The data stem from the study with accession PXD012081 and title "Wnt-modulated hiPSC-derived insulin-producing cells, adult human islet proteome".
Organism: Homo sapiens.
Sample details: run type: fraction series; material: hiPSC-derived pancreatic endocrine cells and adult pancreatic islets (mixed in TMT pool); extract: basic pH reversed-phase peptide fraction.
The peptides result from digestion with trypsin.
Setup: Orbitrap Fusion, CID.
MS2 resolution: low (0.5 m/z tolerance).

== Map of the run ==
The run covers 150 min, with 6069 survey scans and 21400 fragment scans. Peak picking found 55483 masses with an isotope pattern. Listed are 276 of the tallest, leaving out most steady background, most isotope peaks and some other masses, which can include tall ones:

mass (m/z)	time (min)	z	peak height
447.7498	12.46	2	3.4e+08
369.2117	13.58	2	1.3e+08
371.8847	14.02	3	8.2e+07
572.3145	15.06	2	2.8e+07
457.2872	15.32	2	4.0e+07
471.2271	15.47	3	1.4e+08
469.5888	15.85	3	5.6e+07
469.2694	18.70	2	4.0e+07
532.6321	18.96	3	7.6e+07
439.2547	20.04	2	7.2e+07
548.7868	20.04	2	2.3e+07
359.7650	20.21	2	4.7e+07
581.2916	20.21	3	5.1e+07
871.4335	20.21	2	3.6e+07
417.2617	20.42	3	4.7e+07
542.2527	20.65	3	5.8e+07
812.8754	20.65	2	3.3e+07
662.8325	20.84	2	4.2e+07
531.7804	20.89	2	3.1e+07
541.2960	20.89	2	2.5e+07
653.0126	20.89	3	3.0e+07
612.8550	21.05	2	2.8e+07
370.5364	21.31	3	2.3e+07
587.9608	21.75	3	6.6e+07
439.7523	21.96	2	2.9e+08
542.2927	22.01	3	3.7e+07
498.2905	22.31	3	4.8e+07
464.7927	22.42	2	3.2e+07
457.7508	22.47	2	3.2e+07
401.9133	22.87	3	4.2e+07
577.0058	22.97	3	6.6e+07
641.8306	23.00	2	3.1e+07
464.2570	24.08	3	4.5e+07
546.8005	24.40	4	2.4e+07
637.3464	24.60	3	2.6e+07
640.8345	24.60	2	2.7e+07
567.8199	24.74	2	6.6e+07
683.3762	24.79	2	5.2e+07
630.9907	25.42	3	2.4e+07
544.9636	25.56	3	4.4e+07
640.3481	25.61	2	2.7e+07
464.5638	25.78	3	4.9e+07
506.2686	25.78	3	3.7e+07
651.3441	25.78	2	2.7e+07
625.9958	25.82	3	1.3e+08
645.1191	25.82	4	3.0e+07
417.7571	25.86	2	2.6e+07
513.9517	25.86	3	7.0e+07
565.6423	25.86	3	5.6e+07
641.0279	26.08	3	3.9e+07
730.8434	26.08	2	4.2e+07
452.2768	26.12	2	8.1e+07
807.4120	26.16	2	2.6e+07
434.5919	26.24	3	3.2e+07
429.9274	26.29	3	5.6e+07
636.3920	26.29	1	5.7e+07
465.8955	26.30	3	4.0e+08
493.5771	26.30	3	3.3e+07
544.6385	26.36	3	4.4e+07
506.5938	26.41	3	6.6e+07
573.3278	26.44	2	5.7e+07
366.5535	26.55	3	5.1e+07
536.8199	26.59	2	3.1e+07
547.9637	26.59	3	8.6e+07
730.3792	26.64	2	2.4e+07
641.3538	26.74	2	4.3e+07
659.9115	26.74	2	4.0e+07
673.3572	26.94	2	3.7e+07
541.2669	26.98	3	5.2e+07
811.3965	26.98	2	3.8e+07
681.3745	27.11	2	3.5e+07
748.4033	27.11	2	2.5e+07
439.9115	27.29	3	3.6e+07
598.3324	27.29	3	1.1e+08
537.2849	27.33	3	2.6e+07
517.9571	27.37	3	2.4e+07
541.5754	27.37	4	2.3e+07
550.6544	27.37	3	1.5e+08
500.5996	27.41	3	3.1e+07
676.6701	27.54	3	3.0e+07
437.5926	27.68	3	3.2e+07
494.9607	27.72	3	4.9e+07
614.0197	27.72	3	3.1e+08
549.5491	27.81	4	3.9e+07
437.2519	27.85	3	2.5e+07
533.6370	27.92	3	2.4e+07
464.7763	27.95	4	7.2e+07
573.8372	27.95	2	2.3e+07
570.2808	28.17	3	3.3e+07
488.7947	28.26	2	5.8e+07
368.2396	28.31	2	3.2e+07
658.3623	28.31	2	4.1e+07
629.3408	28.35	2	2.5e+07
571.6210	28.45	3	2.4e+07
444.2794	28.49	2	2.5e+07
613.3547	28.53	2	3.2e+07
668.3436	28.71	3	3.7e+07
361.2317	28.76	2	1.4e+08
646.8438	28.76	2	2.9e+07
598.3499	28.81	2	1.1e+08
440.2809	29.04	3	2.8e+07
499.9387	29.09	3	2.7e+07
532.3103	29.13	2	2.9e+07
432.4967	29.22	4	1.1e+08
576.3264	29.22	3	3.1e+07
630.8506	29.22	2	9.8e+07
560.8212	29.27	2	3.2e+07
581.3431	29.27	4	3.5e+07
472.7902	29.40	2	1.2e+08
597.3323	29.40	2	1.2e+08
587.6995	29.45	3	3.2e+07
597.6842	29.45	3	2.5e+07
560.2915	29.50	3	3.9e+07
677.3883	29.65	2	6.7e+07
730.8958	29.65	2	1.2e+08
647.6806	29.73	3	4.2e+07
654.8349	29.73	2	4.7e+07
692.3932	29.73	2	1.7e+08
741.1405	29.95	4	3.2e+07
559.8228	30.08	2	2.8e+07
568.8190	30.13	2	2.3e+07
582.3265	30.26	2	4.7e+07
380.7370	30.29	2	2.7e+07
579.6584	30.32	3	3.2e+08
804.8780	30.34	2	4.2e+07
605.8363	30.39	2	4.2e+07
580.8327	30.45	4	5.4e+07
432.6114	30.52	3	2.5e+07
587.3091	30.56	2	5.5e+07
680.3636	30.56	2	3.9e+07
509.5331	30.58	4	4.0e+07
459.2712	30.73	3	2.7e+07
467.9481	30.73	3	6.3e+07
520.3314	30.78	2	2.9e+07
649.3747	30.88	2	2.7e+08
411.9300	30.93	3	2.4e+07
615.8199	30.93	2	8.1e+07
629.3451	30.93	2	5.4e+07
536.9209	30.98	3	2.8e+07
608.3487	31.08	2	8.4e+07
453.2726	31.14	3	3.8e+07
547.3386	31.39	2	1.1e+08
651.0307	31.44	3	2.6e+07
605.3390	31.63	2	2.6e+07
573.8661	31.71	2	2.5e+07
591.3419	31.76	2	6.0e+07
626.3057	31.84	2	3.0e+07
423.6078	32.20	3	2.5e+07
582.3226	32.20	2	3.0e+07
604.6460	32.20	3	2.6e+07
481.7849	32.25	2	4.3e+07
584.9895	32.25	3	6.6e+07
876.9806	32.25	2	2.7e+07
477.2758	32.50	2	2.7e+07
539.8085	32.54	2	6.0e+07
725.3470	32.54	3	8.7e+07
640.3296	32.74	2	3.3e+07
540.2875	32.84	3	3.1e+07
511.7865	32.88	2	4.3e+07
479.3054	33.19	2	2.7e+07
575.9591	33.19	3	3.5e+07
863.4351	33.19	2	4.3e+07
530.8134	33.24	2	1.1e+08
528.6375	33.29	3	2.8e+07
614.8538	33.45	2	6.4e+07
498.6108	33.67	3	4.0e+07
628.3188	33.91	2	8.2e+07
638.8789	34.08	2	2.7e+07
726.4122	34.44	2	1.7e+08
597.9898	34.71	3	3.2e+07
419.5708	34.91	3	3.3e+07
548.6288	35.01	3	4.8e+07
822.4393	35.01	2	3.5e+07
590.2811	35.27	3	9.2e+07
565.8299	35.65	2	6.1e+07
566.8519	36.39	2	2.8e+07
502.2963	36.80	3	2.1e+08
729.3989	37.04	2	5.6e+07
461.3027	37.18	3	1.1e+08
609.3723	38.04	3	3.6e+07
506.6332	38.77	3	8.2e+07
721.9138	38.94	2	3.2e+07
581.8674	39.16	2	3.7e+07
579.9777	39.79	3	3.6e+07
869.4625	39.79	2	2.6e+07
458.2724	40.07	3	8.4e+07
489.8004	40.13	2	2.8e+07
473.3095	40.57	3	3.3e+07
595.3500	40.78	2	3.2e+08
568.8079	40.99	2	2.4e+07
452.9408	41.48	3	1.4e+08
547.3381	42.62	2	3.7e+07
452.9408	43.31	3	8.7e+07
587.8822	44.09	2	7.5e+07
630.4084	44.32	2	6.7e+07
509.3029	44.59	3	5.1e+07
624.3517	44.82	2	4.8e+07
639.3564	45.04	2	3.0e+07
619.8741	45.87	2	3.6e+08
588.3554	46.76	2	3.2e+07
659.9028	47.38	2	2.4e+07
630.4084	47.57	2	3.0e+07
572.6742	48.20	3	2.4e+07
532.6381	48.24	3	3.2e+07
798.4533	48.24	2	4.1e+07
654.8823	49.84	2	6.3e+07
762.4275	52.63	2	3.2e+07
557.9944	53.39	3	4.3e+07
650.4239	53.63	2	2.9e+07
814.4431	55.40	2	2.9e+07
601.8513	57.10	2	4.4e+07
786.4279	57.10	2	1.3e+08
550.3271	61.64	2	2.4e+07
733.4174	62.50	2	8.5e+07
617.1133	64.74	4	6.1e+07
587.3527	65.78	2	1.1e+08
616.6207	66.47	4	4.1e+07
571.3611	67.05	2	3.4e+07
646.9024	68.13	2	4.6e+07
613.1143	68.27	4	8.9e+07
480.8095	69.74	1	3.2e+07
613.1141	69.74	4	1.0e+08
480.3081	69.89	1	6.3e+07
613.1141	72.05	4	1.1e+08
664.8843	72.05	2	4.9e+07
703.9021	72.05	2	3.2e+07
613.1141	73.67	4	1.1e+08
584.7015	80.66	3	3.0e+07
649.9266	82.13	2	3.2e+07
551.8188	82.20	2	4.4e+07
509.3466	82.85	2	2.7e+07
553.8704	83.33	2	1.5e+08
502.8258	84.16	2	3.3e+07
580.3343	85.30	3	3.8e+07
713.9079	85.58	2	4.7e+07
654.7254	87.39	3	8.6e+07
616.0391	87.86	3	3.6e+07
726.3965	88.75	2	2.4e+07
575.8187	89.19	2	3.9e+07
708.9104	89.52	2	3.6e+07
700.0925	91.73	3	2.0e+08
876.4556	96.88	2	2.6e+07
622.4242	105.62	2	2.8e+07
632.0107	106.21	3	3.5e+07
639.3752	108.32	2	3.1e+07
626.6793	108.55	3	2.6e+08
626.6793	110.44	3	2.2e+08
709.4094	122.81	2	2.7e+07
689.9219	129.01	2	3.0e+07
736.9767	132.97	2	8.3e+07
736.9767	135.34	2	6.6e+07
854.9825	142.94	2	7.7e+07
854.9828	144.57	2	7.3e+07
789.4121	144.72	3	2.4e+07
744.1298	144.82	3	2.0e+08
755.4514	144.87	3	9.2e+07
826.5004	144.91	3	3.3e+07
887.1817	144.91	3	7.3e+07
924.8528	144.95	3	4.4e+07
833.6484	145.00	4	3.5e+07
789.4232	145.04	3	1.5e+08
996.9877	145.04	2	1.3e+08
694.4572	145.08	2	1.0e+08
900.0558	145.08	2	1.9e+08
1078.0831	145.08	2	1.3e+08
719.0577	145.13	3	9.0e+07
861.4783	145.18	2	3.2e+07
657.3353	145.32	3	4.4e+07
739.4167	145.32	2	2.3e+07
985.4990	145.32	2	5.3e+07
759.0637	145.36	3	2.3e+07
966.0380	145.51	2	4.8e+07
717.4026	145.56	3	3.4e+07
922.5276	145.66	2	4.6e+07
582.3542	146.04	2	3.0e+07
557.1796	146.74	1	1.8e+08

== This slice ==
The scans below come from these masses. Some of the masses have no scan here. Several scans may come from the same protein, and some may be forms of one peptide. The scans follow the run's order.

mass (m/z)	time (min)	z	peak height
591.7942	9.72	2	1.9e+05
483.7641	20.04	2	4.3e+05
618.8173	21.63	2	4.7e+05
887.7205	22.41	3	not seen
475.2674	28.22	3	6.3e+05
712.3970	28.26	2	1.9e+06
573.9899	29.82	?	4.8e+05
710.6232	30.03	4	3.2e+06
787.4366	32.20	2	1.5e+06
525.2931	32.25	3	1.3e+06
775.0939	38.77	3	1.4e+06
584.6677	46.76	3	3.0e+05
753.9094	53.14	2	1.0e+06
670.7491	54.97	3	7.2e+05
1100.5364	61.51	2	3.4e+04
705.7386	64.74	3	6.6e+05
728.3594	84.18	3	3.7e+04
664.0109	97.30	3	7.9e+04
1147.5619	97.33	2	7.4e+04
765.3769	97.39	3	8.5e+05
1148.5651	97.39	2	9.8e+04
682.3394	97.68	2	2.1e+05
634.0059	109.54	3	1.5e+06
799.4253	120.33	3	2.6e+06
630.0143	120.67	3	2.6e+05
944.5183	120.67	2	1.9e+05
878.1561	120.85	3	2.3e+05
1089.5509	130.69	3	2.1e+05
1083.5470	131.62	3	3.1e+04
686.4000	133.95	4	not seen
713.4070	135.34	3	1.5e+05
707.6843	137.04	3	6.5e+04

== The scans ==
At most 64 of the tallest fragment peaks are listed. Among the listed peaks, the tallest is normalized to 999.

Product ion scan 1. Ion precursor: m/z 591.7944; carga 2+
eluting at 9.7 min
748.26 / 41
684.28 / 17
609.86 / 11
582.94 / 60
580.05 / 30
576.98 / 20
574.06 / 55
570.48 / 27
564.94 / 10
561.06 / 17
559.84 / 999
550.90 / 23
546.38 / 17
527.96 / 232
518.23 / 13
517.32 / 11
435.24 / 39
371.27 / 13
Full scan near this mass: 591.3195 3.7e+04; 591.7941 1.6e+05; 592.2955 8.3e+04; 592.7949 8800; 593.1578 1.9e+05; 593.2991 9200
Assignments: y3 (435.24) | b4 (748.26) | prec-18^2 (582.94)
Top candidate: (tmt)-M(ox)QQDLM(ox)R
Chance of being right: 60%
Competing matches: anything else [40%]
Protein: Collectin-12 (COLEC12, Q5KU26), if the peptide is right

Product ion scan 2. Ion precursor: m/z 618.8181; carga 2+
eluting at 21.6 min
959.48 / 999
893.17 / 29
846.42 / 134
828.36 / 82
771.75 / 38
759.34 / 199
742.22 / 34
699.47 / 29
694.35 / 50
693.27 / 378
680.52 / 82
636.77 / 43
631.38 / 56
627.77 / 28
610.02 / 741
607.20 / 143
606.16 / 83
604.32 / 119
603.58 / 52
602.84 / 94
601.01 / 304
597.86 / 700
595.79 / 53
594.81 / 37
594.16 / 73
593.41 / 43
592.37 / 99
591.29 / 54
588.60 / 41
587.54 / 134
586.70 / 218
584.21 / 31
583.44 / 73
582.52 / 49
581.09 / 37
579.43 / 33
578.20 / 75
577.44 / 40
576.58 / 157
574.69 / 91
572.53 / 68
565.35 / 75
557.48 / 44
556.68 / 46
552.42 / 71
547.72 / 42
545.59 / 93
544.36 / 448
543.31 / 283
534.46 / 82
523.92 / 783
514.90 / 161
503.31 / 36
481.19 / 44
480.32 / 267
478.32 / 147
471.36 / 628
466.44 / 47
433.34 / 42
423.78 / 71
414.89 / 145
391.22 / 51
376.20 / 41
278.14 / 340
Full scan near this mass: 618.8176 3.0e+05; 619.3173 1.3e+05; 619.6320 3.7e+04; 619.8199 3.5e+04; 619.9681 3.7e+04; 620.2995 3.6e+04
Assignments: y3 (278.14) | y4 (391.22) | y5 (478.32) | y6 (606.16) | y7 (693.27) | b3 (544.36) | b4 (631.38) | b5 (759.34) | b6 (846.42) | b7 (959.48) | b6-18 (828.36) | prec-18^2 (610.02) | y7+i (694.35)
Top candidate: (tmt)-NTVSQSISGD
Chance of being right: 99%
Protein: Eukaryotic translation initiation factor 2A (EIF2A, Q9BY44)

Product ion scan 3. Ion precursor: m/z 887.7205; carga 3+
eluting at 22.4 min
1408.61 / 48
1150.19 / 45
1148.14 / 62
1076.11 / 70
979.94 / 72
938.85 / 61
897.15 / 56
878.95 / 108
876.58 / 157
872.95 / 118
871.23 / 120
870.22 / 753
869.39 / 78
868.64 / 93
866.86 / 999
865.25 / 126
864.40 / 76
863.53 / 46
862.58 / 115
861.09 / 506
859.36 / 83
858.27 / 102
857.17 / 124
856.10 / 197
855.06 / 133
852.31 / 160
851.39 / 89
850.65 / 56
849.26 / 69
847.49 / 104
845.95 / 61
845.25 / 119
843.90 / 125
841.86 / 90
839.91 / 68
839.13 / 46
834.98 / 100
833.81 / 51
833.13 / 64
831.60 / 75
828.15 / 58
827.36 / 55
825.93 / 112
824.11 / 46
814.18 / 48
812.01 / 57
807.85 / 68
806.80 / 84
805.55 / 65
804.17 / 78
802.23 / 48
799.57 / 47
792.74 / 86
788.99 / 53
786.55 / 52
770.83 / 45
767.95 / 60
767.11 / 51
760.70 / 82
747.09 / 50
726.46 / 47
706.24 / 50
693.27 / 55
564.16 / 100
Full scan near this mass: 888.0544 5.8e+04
Assignments: y9 (862.58) | y17^2 (841.86) | b5 (851.39) | a3 or b7^2 (564.16) | y9+i (863.53)
Top candidate: (tmt)-M(diox)QAQMQM(ox)QMQGGDGDGGALGHHV
Chance of being right: 15%
Competing matches: (tmt)-M(diox)QAQMQMQM(ox)QGGDGDGGALGHHV [15%]; anything else [70%]
Protein: Septin-2 (SEPTIN2, Q15019), if the peptide is right

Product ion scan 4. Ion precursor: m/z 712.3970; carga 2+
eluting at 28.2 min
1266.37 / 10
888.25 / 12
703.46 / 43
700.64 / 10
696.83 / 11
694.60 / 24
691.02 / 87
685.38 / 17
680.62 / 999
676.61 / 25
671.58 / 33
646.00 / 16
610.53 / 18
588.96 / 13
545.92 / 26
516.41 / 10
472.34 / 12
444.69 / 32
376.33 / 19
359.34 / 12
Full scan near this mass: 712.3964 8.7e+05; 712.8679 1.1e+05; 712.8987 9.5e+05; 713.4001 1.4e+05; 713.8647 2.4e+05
Assignments: y1 (376.33) | y4 (676.61) | b2 (472.34) | prec-18^2 (703.46)
Top candidate: (tmt)-EIM(ox)ENSVK(tmt)
Chance of being right: 90%
Protein: Zinc finger protein 462 (ZNF462, Q96JM2)

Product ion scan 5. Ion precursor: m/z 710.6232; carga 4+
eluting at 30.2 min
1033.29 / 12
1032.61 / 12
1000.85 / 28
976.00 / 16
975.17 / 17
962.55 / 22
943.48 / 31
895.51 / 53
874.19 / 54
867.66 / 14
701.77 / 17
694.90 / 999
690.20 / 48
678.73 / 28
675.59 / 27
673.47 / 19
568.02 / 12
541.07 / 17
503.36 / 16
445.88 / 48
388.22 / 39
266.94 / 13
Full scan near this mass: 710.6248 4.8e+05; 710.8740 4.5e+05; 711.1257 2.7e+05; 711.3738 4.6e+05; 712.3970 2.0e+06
Assignments: y4^2 (388.22) | y5^2 (445.88) | y12^2 (962.55) | b4 (675.59)
Top candidate: (tmt)-VQAM(ox)QISSEK(tmt)EEDDNEK(tmt)R
Chance of being right: 90%
Protein: Protein CDV3 homolog (CDV3, Q9UKY7)

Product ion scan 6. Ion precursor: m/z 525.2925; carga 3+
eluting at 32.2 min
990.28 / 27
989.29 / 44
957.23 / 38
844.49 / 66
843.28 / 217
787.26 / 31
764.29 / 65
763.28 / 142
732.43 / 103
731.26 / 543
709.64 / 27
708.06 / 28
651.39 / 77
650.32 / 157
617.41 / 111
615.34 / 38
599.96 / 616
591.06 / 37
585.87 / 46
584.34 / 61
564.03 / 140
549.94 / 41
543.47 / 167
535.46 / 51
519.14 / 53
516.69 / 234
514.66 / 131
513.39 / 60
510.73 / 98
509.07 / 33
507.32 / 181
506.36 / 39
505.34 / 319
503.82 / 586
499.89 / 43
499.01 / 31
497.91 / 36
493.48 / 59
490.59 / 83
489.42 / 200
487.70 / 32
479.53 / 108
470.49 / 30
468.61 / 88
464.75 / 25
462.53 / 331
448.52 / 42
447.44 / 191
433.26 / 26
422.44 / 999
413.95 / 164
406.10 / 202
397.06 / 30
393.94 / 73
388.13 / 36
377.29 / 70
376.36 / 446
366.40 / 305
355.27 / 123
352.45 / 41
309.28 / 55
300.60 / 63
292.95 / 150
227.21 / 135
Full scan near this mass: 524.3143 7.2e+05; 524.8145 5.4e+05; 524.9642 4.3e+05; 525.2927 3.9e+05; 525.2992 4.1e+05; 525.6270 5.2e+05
Assignments: y1 (376.36) | y2 (489.42) | y3 (617.41) | y5^2 (422.44) | y7^2 (535.46) | b2 (505.34) | b4 (731.26) | b4^2 (366.40) | b6^2 (479.53) | b7^2 (543.47) | b8^2 (599.96) | b3-18 (584.34) | y1+i (377.29) | y2+i (490.59) | b2+i (506.36) | b4+i (732.43)
Top candidate: (tmt)-QM(ox)PEPEQLK(tmt)
Chance of being right: 90%
Protein: Protein diaphanous homolog 1 (DIAPH1, O60610)

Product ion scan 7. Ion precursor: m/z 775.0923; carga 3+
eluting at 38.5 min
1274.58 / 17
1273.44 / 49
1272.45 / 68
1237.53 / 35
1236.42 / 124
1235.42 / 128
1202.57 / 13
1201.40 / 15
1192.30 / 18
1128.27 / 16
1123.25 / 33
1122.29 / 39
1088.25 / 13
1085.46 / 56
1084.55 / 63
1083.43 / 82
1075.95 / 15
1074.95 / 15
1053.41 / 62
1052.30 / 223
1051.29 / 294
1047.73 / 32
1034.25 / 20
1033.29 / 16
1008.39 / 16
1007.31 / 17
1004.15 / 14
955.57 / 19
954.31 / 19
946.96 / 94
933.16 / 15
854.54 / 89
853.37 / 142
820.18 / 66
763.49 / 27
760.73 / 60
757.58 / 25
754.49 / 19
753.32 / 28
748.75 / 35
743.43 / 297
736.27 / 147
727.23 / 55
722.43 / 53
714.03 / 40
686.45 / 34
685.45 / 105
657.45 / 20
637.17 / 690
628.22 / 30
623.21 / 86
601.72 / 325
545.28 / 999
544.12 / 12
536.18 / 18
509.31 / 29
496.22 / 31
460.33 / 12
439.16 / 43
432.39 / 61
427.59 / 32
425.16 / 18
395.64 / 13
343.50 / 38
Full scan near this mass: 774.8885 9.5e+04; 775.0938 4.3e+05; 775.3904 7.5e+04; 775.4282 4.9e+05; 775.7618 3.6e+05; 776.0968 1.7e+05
Assignments: y8 (853.37) | y10 (1051.29) | y11 (1122.29) | y12 (1235.42) | y16^2 (946.96) | b6^2 (545.28) | b7^2 (601.72) | b8 (1272.45) | b8^2 (637.17) | b10^2 (736.27) | b9^2 or y6 (685.45) | y8+i (854.54) | y10+i (1052.30) | y11+i (1123.25) | y12+i (1236.42) | b8+i (1273.44)
Top candidate: (tmt)-SDK(tmt)SPDLAPTPAPQSTPR
Chance of being right: 99%
Protein: Eukaryotic translation initiation factor 2A (EIF2A, Q9BY44)

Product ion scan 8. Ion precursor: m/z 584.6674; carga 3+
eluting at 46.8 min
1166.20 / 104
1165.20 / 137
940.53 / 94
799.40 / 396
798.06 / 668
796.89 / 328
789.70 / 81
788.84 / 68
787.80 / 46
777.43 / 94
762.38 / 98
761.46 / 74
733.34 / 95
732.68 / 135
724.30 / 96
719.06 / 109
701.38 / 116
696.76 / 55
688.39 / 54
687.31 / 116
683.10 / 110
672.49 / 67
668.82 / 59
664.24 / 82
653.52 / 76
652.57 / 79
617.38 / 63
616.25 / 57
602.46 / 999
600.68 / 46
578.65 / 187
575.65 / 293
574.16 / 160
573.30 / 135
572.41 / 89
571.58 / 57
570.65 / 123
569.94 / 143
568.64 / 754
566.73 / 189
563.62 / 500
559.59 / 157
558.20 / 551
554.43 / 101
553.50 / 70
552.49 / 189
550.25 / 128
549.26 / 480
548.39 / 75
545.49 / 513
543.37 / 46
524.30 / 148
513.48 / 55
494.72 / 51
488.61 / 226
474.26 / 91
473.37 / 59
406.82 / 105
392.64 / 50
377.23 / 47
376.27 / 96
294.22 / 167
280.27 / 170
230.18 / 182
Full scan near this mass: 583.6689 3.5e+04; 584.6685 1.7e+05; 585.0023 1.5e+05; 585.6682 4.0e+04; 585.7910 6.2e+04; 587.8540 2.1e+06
Assignments: y4 (549.26) | y5 (664.24) | y6 (777.43) | y7 (940.53) | b1^2 (294.22) | b3^2 (406.82) | b4^2 (488.61) | b6^2 (602.46) | b8^2 (733.34) | b9^2 (789.70) | prec-18^3 (578.65) | y4+i (550.25)
Top candidate: (tmt)-K(tmt)PQYLDTC(cam)IR
Chance of being right: 99%
Protein: LanC-like protein 3 (LANCL3, Q6ZV70)

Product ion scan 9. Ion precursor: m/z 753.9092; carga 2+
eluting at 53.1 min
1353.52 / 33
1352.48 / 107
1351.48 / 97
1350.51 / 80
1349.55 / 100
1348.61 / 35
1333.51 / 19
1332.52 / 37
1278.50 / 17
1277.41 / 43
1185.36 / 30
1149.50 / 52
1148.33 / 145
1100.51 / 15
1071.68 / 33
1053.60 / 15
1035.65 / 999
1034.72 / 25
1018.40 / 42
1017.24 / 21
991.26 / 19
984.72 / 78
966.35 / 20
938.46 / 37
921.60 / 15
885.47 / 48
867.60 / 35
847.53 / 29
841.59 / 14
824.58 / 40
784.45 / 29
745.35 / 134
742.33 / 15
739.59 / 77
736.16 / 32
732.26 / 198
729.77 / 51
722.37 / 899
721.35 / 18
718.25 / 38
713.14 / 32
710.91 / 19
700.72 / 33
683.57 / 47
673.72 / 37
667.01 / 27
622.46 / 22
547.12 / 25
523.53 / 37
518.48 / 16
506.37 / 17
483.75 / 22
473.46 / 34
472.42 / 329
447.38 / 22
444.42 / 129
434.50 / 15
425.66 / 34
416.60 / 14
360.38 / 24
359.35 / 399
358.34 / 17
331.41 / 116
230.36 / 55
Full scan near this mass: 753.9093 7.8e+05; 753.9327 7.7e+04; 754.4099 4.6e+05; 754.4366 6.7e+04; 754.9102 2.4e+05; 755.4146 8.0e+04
Assignments: y5 (622.46) | y7 (824.58) | y8 (938.46) | y9 (1035.65) | b1 (359.35) | b2 (472.42) | b4 (683.57) | b5 (784.45) | b6 (885.47) | b7 (984.72) | b8 (1071.68) | y4-17 (506.37) | b6-18 (867.60) | a1 (331.41) | a2 (444.42) | prec-18^2 (745.35) | b1+i (360.38) | b2+i (473.46)
Top candidate: (tmt)-EIPNTTVSNFR
Chance of being right: 99%
Protein: Zinc finger protein 462 (ZNF462, Q96JM2)

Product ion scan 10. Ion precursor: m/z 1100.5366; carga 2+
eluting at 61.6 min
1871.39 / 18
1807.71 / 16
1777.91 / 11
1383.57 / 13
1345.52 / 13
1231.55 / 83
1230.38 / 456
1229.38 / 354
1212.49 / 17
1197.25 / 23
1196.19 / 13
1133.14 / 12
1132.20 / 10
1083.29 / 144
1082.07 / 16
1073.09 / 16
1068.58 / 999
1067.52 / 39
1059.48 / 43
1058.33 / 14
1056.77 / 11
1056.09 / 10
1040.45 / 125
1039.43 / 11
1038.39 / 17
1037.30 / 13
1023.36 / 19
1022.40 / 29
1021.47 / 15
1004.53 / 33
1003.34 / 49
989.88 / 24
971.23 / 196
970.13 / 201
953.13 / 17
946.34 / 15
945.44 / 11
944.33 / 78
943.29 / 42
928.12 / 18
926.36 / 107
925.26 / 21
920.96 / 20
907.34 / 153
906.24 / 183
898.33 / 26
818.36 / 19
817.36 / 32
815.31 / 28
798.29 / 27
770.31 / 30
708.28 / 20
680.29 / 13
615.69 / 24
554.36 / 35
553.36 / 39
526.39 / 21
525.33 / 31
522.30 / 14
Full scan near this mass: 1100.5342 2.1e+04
Assignments: y5 (817.36) | y7 (1003.34) | y9 (1229.38) | y9^2 (615.69) | b5 (970.13) | b6 (1067.52) | y5+i (818.36) | y7+i (1004.53)
Top candidate: (tmt)-EYWM(ox)DPEGEMK(tmt)PGR picked at isotope +1
Chance of being right: 98%
Protein: Activated RNA polymerase II transcriptional coactivator p15 (SUB1, P53999)

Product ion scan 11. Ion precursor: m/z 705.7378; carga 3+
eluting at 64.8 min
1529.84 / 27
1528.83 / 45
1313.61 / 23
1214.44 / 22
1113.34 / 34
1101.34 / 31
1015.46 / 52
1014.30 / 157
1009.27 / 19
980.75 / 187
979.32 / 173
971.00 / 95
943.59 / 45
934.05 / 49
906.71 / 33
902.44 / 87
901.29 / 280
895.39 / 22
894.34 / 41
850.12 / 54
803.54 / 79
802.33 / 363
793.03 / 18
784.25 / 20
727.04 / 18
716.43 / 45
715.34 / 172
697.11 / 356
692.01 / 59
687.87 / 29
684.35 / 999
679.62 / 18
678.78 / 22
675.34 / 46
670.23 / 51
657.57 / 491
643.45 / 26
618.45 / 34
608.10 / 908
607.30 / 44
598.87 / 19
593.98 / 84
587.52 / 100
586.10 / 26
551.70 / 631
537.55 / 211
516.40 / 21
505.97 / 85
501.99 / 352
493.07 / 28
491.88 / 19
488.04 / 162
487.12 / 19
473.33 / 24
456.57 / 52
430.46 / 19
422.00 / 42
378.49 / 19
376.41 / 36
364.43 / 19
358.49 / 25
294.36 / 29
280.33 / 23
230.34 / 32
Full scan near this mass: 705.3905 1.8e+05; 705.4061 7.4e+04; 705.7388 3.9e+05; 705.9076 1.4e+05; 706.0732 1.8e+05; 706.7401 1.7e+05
Assignments: y6 (715.34) | y7 (802.33) | y8 (901.29) | y9 (1014.30) | y10 (1113.34) | y14 (1528.83) | b1 (587.52) | b1^2 (294.36) | b2 (684.35) | b5^2 (501.99) | b6^2 (551.70) | b7^2 (608.10) | b8 (1313.61) | b8^2 (657.57) | b12^2 (850.12) | b13^2 (906.71) | b14^2 (971.00) | b9-18^2 (692.01) | y8+i (902.44) | y9+i (1015.46) | y14+i (1529.84)
Top candidate: (tmt)-K(tmt)PASC(cam)VLVSPSNLER
Chance of being right: 99%
Protein: Zinc finger protein 462 (ZNF462, Q96JM2)

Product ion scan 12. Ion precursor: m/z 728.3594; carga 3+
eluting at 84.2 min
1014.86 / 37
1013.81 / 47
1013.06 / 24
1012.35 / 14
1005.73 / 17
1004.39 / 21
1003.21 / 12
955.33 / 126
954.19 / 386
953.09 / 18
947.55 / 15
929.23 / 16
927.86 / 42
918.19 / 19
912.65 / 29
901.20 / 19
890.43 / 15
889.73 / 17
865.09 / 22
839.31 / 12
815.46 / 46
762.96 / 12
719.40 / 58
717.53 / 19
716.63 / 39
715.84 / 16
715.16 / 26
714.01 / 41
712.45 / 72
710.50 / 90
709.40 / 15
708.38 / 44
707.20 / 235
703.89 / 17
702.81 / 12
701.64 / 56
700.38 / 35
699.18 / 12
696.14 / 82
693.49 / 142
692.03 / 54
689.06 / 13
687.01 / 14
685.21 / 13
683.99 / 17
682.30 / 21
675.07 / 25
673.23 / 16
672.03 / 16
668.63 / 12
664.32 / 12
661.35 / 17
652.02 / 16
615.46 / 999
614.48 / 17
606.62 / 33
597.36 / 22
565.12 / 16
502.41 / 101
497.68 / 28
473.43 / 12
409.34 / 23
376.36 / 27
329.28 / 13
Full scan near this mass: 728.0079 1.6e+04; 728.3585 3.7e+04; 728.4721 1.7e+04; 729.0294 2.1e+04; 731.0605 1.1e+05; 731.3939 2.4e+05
Assignments: y5^2 (409.34) | y7^2 (502.41) | y9^2 (615.46) | b5 (954.19) | b11^2 (927.86) | b5+i (955.33)
Top candidate: (tmt)-EYWMDPEGEMK(tmt)PGR
Chance of being right: 99%
Protein: Activated RNA polymerase II transcriptional coactivator p15 (SUB1, P53999)

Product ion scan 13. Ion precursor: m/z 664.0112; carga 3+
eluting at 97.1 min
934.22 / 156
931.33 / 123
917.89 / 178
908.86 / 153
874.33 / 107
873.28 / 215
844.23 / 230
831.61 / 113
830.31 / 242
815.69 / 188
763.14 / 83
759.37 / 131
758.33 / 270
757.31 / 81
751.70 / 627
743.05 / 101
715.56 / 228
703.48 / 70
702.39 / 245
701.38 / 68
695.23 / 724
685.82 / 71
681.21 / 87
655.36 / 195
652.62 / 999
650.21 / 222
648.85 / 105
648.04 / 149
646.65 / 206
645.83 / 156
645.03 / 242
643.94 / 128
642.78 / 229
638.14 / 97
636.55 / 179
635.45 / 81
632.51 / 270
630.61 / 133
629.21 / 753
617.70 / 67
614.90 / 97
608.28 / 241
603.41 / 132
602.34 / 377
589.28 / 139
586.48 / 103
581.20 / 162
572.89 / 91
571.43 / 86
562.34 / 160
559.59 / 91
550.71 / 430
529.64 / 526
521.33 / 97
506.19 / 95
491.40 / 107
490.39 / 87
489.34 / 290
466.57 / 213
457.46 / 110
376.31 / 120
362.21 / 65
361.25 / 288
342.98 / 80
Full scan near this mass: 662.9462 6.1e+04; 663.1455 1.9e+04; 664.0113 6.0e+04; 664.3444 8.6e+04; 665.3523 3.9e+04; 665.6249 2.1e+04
Assignments: y3 (361.25) | y4 (489.34) | y5 (602.34) | y7 (758.33) | y11^2 (645.03) | b4 (589.28) | b5 (702.39) | b6 (830.31) | b8^2 (559.59) | b11^2 (695.23) | b12^2 (751.70) | b13^2 (815.69) | b14^2 (844.23) | b11-18^2 (685.82) | y3+i (362.21) | y4+i (490.39) | y5+i (603.41) | b5+i (703.48) | y7+i (759.37)
Top candidate: (tmt)-SNASIQTWDGVLQGER
Chance of being right: 99%
Protein: Double-stranded RNA-specific editase 1 (ADARB1, P78563)

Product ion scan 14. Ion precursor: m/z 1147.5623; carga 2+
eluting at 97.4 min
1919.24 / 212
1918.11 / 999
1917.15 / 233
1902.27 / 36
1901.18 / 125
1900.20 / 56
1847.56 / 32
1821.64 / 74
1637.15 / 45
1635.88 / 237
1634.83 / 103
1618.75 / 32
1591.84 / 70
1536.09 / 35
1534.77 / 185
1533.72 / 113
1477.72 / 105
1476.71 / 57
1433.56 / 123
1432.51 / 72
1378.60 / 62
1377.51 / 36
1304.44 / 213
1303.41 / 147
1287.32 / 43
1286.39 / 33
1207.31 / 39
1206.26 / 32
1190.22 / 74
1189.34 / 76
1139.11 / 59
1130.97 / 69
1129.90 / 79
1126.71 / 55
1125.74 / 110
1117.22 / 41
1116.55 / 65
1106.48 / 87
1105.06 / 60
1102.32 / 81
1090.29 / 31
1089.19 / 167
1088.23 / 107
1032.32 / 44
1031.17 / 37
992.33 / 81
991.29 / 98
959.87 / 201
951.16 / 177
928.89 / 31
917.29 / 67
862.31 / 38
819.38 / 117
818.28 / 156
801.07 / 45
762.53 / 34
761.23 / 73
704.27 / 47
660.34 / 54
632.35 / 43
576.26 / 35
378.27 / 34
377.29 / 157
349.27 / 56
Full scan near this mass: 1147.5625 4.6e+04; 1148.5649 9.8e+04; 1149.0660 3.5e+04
Assignments: y4 (576.26) | y5 (704.27) | y6 (818.28) | y7 (917.29) | y11 (1303.41) | y12 (1432.51) | y13 (1533.72) | y14 (1634.83) | y16 (1918.11) | y16^2 (959.87) | b1 (377.29) | b3 (660.34) | b4 (761.23) | b5 (862.31) | b6 (991.29) | b10 (1377.51) | b11 (1476.71) | a1 (349.27) | a3 (632.35) | y9 or b7-17 (1088.23) | b1+i (378.27) | y16+i (1919.24)
Top candidate: (tmt)-FPWTTENTGNVNQQC(cam)IR
Chance of being right: 99%
Protein: cGMP-specific 3',5'-cyclic phosphodiesterase (PDE5A, O76074)

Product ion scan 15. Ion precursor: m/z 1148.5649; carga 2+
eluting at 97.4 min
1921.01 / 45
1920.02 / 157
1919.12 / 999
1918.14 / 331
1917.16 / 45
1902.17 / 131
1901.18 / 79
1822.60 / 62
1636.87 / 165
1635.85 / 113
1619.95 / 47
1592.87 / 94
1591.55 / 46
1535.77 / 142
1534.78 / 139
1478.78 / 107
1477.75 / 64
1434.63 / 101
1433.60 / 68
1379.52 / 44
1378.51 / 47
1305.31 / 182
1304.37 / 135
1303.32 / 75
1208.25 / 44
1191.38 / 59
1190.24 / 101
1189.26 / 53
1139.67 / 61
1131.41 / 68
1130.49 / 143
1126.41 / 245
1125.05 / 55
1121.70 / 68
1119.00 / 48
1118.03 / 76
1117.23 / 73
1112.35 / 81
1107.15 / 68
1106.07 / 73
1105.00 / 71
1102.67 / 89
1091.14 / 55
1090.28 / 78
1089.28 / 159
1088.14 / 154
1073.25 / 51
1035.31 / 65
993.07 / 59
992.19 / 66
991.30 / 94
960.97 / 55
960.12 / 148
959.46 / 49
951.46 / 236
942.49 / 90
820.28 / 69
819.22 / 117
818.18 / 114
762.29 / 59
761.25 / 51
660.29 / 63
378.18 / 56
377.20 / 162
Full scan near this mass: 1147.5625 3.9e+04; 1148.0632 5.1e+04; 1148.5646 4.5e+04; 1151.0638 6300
Assignments: y6 (818.18) | y11 (1304.37) | y12 (1433.60) | y13 (1534.78) | y14 (1635.85) | y16 (1919.12) | y16^2 (960.12) | b1 (377.20) | b3 (660.29) | b4 (761.25) | b6 (991.30) | b10 (1378.51) | b11 (1477.75) | b12 (1591.55) | b7-17 (1089.28) | y9 or b7-18 (1088.14) | b1+i (378.18) | b6+i (992.19) | b7-17+i (1090.28) | b10+i (1379.52) | y13+i (1535.77) | y16+i (1920.02)
Top candidate: (tmt)-FPWTTEN(deam)TGNVNQQC(cam)IR picked at isotope +1
Chance of being right: 50%
Competing matches: (tmt)-FPWTTENTGN(deam)VNQQC(cam)IR picked at isotope +1 [25%]; anything else [25%]
Protein: cGMP-specific 3',5'-cyclic phosphodiesterase (PDE5A, O76074), if the peptide is right

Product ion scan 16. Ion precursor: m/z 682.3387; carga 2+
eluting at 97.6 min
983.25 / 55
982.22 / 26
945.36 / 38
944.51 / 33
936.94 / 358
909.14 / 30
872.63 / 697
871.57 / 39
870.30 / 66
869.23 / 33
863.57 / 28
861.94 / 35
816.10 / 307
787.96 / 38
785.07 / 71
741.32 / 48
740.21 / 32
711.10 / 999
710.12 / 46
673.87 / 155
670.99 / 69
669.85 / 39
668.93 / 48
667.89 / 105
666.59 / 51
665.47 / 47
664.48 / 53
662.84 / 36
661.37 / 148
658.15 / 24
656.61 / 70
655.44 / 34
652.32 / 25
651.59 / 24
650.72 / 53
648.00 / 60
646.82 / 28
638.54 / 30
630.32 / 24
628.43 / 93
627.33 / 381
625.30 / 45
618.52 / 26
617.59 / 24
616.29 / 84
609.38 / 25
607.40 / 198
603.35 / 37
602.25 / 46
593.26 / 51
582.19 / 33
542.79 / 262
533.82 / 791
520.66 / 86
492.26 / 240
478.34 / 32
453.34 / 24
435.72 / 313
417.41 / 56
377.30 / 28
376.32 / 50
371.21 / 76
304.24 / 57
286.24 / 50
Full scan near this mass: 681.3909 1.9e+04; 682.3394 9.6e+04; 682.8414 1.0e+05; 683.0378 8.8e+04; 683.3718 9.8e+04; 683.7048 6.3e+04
Assignments: none
Top candidate: no reliable match

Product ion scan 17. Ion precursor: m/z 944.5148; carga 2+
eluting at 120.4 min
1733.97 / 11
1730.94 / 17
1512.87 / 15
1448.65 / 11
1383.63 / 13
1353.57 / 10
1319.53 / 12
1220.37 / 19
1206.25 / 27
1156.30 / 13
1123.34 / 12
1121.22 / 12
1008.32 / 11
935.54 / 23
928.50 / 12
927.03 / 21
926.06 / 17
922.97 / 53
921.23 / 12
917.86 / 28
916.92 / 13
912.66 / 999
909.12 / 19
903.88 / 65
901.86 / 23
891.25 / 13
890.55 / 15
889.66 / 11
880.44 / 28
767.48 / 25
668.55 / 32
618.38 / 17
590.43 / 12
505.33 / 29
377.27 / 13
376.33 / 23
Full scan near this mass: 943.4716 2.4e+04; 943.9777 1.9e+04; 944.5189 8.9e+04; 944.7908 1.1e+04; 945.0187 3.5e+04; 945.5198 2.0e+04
Assignments: y1 (376.33) | y3 (668.55) | y4 (767.48) | y5 (880.44) | b10 (1512.87) | prec-18^2 (935.54)
Top candidate: (tmt)-FQIM(ox)NEIVYEK(tmt)
Chance of being right: 90%
Protein: U5 small nuclear ribonucleoprotein 200 kDa helicase (SNRNP200, O75643)

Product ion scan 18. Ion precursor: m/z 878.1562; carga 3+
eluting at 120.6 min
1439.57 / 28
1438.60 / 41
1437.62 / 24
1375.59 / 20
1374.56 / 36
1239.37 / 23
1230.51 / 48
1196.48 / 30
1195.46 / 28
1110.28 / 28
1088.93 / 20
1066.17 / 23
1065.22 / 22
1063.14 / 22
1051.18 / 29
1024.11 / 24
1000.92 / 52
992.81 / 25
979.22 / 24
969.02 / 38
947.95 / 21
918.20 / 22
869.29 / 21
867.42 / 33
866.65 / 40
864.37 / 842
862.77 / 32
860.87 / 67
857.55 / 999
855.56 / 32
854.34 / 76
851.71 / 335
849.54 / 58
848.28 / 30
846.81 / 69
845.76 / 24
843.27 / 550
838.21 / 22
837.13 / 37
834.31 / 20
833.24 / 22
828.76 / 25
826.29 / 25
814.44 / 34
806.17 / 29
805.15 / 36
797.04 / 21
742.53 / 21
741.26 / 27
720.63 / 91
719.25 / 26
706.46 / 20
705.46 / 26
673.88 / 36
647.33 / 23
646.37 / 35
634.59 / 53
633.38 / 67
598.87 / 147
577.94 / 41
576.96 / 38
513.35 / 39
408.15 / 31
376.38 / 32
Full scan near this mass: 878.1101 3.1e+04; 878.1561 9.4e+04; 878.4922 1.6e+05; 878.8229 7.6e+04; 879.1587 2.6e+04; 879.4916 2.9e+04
Assignments: none
Top candidate: no confident match

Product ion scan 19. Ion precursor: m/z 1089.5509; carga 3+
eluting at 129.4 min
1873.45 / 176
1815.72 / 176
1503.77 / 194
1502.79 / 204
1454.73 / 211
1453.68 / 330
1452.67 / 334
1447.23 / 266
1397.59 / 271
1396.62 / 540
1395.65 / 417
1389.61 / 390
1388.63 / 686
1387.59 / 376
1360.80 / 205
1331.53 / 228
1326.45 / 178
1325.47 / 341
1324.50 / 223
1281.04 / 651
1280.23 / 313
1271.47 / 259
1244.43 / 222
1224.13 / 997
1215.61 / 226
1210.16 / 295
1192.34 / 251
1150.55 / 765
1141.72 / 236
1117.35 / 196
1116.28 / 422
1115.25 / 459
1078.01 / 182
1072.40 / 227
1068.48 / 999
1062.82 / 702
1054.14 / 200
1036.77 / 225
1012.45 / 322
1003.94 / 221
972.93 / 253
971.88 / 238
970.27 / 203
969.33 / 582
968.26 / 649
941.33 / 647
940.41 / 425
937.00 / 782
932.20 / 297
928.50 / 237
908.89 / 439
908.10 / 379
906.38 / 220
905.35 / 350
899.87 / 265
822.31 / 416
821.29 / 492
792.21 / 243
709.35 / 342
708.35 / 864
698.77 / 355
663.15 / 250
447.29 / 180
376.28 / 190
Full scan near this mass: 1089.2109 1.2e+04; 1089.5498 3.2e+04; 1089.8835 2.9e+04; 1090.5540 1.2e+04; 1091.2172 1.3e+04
Assignments: y1 (376.28) | y2 (447.29) | y4 (708.35) | y5 (821.29) | y6 (968.26) | y7 (1115.25) | y10 (1387.59) | y11 (1502.79) | y14^2 (908.10) | y16^2 (971.88) | b6 (792.21) | b7 (905.35) | b11 (1324.50) | b11^2 (663.15) | b12 (1395.65) | b13 (1452.67) | b17^2 (940.41) | b19^2 (1012.45) | b21^2 (1150.55) | b23^2 (1280.23) | b10-18 (1192.34) | b19-17^2 or b19-18^2 (1003.94) | b23-17^2 or b23-18^2 (1271.47) | y4+i (709.35) | b7+i (906.38) | b13+i (1453.68) | y11+i (1503.77)
Top candidate: (tmt)-HTGPGILSM(ox)ANAGPNTN(deam)GSQFFIC(cam)TAK(tmt)
Chance of being right: 95%
Protein: Peptidyl-prolyl cis-trans isomerase A (PPIA, P62937)

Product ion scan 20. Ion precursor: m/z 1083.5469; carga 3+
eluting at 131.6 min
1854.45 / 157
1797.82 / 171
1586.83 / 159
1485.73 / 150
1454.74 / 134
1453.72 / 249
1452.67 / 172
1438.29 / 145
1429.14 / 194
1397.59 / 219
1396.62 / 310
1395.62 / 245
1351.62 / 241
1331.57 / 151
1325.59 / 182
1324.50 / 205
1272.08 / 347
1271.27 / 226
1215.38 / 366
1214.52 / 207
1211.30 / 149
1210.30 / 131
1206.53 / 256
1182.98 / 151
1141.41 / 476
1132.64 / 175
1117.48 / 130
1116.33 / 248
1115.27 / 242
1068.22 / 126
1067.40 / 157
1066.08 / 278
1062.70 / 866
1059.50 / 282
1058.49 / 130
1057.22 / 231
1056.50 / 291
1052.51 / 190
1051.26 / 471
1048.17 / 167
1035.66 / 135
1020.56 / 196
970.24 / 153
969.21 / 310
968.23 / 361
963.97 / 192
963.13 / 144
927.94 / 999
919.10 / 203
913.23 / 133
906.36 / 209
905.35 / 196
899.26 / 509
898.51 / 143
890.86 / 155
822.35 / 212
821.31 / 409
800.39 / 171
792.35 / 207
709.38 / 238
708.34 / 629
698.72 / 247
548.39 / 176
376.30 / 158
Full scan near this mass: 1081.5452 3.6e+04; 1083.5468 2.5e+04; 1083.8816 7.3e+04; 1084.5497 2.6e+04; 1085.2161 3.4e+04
Assignments: y1 (376.30) | y3 (548.39) | y4 (708.34) | y5 (821.31) | y6 (968.23) | y7 (1115.27) | y14^2 (899.26) | y15^2 (927.94) | y16^2 (963.13) | b6 (792.35) | b7 (905.35) | b11 (1324.50) | b12 (1395.62) | b13 (1452.67) | b20^2 (1067.40) | b21^2 (1141.41) | b22^2 (1214.52) | b23^2 (1271.27) | b24^2 (1351.62) | b20-18^2 (1058.49) | y4+i (709.38) | y5+i (822.35) | b11+i (1325.59)
Top candidate: (tmt)-HTGPGILSM(ox)ANAGPNTN(-nh3)GSQFFIC(cam)TAK(tmt)
Chance of being right: 15%
Competing matches: (tmt)-HTGPGILSM(ox)ANAGPN(-nh3)TNGSQFFIC(cam)TAK(tmt) [15%]; (tmt)-HTGPGILSM(ox)ANAGPNTNGSQ(-nh3)FFIC(cam)TAK(tmt) [5%]; anything else [65%]
Protein: Peptidyl-prolyl cis-trans isomerase A (PPIA, P62937), if the peptide is right

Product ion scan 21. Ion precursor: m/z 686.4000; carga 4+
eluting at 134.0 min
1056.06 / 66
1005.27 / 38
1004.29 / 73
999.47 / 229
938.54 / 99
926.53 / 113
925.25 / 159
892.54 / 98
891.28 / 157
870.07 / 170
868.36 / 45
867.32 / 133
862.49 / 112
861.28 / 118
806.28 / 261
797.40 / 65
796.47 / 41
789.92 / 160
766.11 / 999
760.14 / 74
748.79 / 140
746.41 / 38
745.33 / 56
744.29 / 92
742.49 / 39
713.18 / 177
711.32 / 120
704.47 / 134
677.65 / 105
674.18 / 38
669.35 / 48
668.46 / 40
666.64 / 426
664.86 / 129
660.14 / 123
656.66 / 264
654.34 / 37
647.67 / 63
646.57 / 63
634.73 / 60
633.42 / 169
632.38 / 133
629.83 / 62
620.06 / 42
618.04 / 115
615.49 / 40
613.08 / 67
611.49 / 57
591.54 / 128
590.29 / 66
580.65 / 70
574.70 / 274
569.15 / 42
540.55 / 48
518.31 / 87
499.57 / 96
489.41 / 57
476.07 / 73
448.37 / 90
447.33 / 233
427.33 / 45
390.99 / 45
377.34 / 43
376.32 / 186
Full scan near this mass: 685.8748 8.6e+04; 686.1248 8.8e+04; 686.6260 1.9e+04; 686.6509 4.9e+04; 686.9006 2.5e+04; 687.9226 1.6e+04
Assignments: y1 (376.32) | y4 (633.42) | y6 (867.32) | y8^2 (656.66) | y9^2 (713.18) | y10^2 (748.79) | y10^3 (499.57) | y11^2 (806.28) | y12^2 (870.07) | y13^2 (926.53) | b5 (744.29) | b10^2 (660.14) | b12^2 (760.14) | b13^2 (938.54) | b18^3 (789.92) | b2-18 (427.33) | b4-18 (669.35) | y1+i (377.34) | b5+i (745.33) | y6+i (868.36)
Top candidate: (tmt)-NTEIGFLQDALSK(tmt)PHGTVK(tmt)
Chance of being right: 99%
Protein: Aspartate--tRNA ligase, mitochondrial (DARS2, Q6PI48)

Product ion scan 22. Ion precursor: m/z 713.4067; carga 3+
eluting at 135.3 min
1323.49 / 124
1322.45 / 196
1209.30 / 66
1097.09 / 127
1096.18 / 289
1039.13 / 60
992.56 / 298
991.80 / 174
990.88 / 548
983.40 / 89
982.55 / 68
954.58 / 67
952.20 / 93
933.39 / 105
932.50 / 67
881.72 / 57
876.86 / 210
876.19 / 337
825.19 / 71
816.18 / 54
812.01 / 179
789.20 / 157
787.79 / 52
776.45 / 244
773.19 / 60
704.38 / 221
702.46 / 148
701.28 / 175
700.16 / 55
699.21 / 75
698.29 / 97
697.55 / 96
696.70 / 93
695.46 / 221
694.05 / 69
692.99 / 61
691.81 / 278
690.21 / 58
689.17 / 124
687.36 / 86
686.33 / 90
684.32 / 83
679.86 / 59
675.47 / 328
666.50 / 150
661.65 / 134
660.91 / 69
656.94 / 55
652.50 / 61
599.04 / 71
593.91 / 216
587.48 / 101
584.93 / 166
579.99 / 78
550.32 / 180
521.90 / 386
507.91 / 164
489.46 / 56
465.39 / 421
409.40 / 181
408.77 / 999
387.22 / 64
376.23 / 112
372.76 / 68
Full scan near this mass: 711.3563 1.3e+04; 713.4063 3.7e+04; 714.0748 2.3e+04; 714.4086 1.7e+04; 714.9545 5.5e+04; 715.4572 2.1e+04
Assignments: y3 (387.22) | y7 (789.20) | y8 (952.20) | y9 (1039.13) | y10 (1096.18) | y11 (1209.30) | y12 (1322.45) | y12^2 (661.65) | y14^3 (599.04) | b2 (701.28) | b3 (816.18) | b3^2 (408.77) | b4^2 (465.39) | b5^2 (521.90) | b6^2 (550.32) | b7^2 (593.91) | b8^2 (675.47) | b10^2 (776.45) | b11^2 (812.01) | b12^2 (876.19) | b13^2 (933.39) | b14^2 (982.55) | b2-17 (684.32) | y10+i (1097.09) | y12+i (1323.49)
Top candidate: (tmt)-NK(tmt)DLIGSYAMAELVR
Chance of being right: 99%
Protein: Splicing regulator ARVCF (ARVCF, O00192)

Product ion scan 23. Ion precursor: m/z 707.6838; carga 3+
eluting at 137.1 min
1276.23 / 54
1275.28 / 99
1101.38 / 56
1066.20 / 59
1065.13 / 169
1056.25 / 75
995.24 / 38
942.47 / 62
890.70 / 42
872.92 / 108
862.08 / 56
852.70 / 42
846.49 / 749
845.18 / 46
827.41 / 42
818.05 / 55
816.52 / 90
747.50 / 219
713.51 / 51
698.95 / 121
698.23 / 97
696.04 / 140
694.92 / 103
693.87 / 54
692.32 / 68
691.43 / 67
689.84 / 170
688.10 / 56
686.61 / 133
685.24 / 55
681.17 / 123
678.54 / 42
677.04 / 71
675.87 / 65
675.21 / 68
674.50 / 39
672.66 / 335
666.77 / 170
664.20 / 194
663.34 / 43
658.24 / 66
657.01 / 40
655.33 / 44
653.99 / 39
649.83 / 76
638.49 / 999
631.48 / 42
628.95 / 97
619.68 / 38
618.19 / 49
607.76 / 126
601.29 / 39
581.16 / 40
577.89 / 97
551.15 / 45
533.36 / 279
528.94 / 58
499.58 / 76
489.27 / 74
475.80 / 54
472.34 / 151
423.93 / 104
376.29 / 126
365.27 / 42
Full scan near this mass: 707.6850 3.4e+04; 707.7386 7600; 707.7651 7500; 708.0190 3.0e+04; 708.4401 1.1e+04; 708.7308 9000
Assignments: y9 (1065.13) | y9^2 (533.36) | y11 (1275.28) | y11^2 (638.49) | y16^2 (872.92) | b5 (747.50) | b6 (846.49) | b11^2 (685.24) | b13^2 (816.52) | b4-18 (658.24) | b7^2 or y4-18 (472.34) | y9+i (1066.20) | y11+i (1276.23)
Top candidate: (tmt)-FDPSAVPLPDTDM(ox)DSLR
Chance of being right: 90%
Protein: tRNA (cytosine(72)-C(5))-methyltransferase NSUN6 (NSUN6, Q8TEA1)

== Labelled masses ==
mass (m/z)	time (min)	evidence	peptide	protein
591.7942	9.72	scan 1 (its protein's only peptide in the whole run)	(tmt)-M(ox)QQDLM(ox)R (uncertain)	COLEC12, if the peptide is right (rests on one peptide)
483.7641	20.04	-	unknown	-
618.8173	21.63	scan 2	(tmt)-NTVSQSISGD	EIF2A
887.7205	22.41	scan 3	(tmt)-M(diox)QAQMQM(ox)QMQGGDGDGGALGHHV (only a guess)	SEPTIN2, if the peptide is right
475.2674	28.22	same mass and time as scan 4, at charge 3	(tmt)-EIM(ox)ENSVK(tmt)	ZNF462
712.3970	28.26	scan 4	(tmt)-EIM(ox)ENSVK(tmt)	ZNF462
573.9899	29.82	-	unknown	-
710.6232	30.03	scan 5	(tmt)-VQAM(ox)QISSEK(tmt)EEDDNEK(tmt)R	CDV3
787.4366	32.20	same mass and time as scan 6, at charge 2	(tmt)-QM(ox)PEPEQLK(tmt)	DIAPH1
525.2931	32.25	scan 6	(tmt)-QM(ox)PEPEQLK(tmt)	DIAPH1
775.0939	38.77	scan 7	(tmt)-SDK(tmt)SPDLAPTPAPQSTPR	EIF2A
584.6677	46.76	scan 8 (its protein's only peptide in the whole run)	(tmt)-K(tmt)PQYLDTC(cam)IR	LANCL3 (rests on one peptide)
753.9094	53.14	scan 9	(tmt)-EIPNTTVSNFR	ZNF462
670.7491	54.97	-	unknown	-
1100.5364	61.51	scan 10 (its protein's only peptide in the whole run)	(tmt)-EYWM(ox)DPEGEMK(tmt)PGR picked at isotope +1	SUB1 (rests on one peptide)
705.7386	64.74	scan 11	(tmt)-K(tmt)PASC(cam)VLVSPSNLER	ZNF462
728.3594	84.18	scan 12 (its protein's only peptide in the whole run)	(tmt)-EYWMDPEGEMK(tmt)PGR	SUB1 (rests on one peptide)
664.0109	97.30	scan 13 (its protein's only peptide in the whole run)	(tmt)-SNASIQTWDGVLQGER	ADARB1 (rests on one peptide)
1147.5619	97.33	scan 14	(tmt)-FPWTTENTGNVNQQC(cam)IR	PDE5A
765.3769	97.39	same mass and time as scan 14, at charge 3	(tmt)-FPWTTENTGNVNQQC(cam)IR	PDE5A
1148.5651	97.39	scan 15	(tmt)-FPWTTEN(deam)TGNVNQQC(cam)IR picked at isotope +1 (only a guess)	PDE5A, if the peptide is right
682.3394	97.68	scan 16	unknown	-
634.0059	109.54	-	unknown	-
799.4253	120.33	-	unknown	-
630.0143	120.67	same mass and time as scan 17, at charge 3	(tmt)-FQIM(ox)NEIVYEK(tmt)	SNRNP200
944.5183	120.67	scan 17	(tmt)-FQIM(ox)NEIVYEK(tmt)	SNRNP200
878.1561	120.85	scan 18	unknown	-
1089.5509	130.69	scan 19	(tmt)-HTGPGILSM(ox)ANAGPNTN(deam)GSQFFIC(cam)TAK(tmt)	PPIA
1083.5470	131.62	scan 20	(tmt)-HTGPGILSM(ox)ANAGPNTN(-nh3)GSQFFIC(cam)TAK(tmt) (only a guess)	PPIA, if the peptide is right
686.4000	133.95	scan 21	(tmt)-NTEIGFLQDALSK(tmt)PHGTVK(tmt)	DARS2
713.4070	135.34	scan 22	(tmt)-NK(tmt)DLIGSYAMAELVR	ARVCF
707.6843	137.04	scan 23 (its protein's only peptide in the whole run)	(tmt)-FDPSAVPLPDTDM(ox)DSLR	NSUN6 (rests on one peptide)

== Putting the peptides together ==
- Scans 2 and 7: 2 peptides of Eukaryotic translation initiation factor 2A (EIF2A, Q9BY44). These scans cover residues 503-530 of its 585 residues.
- Scans 4, 9 and 11: 3 peptides of Zinc finger protein 462 (ZNF462, Q96JM2). These scans cover residues 311-321, 1243-1257 and 2455-2462 of its 2506 residues.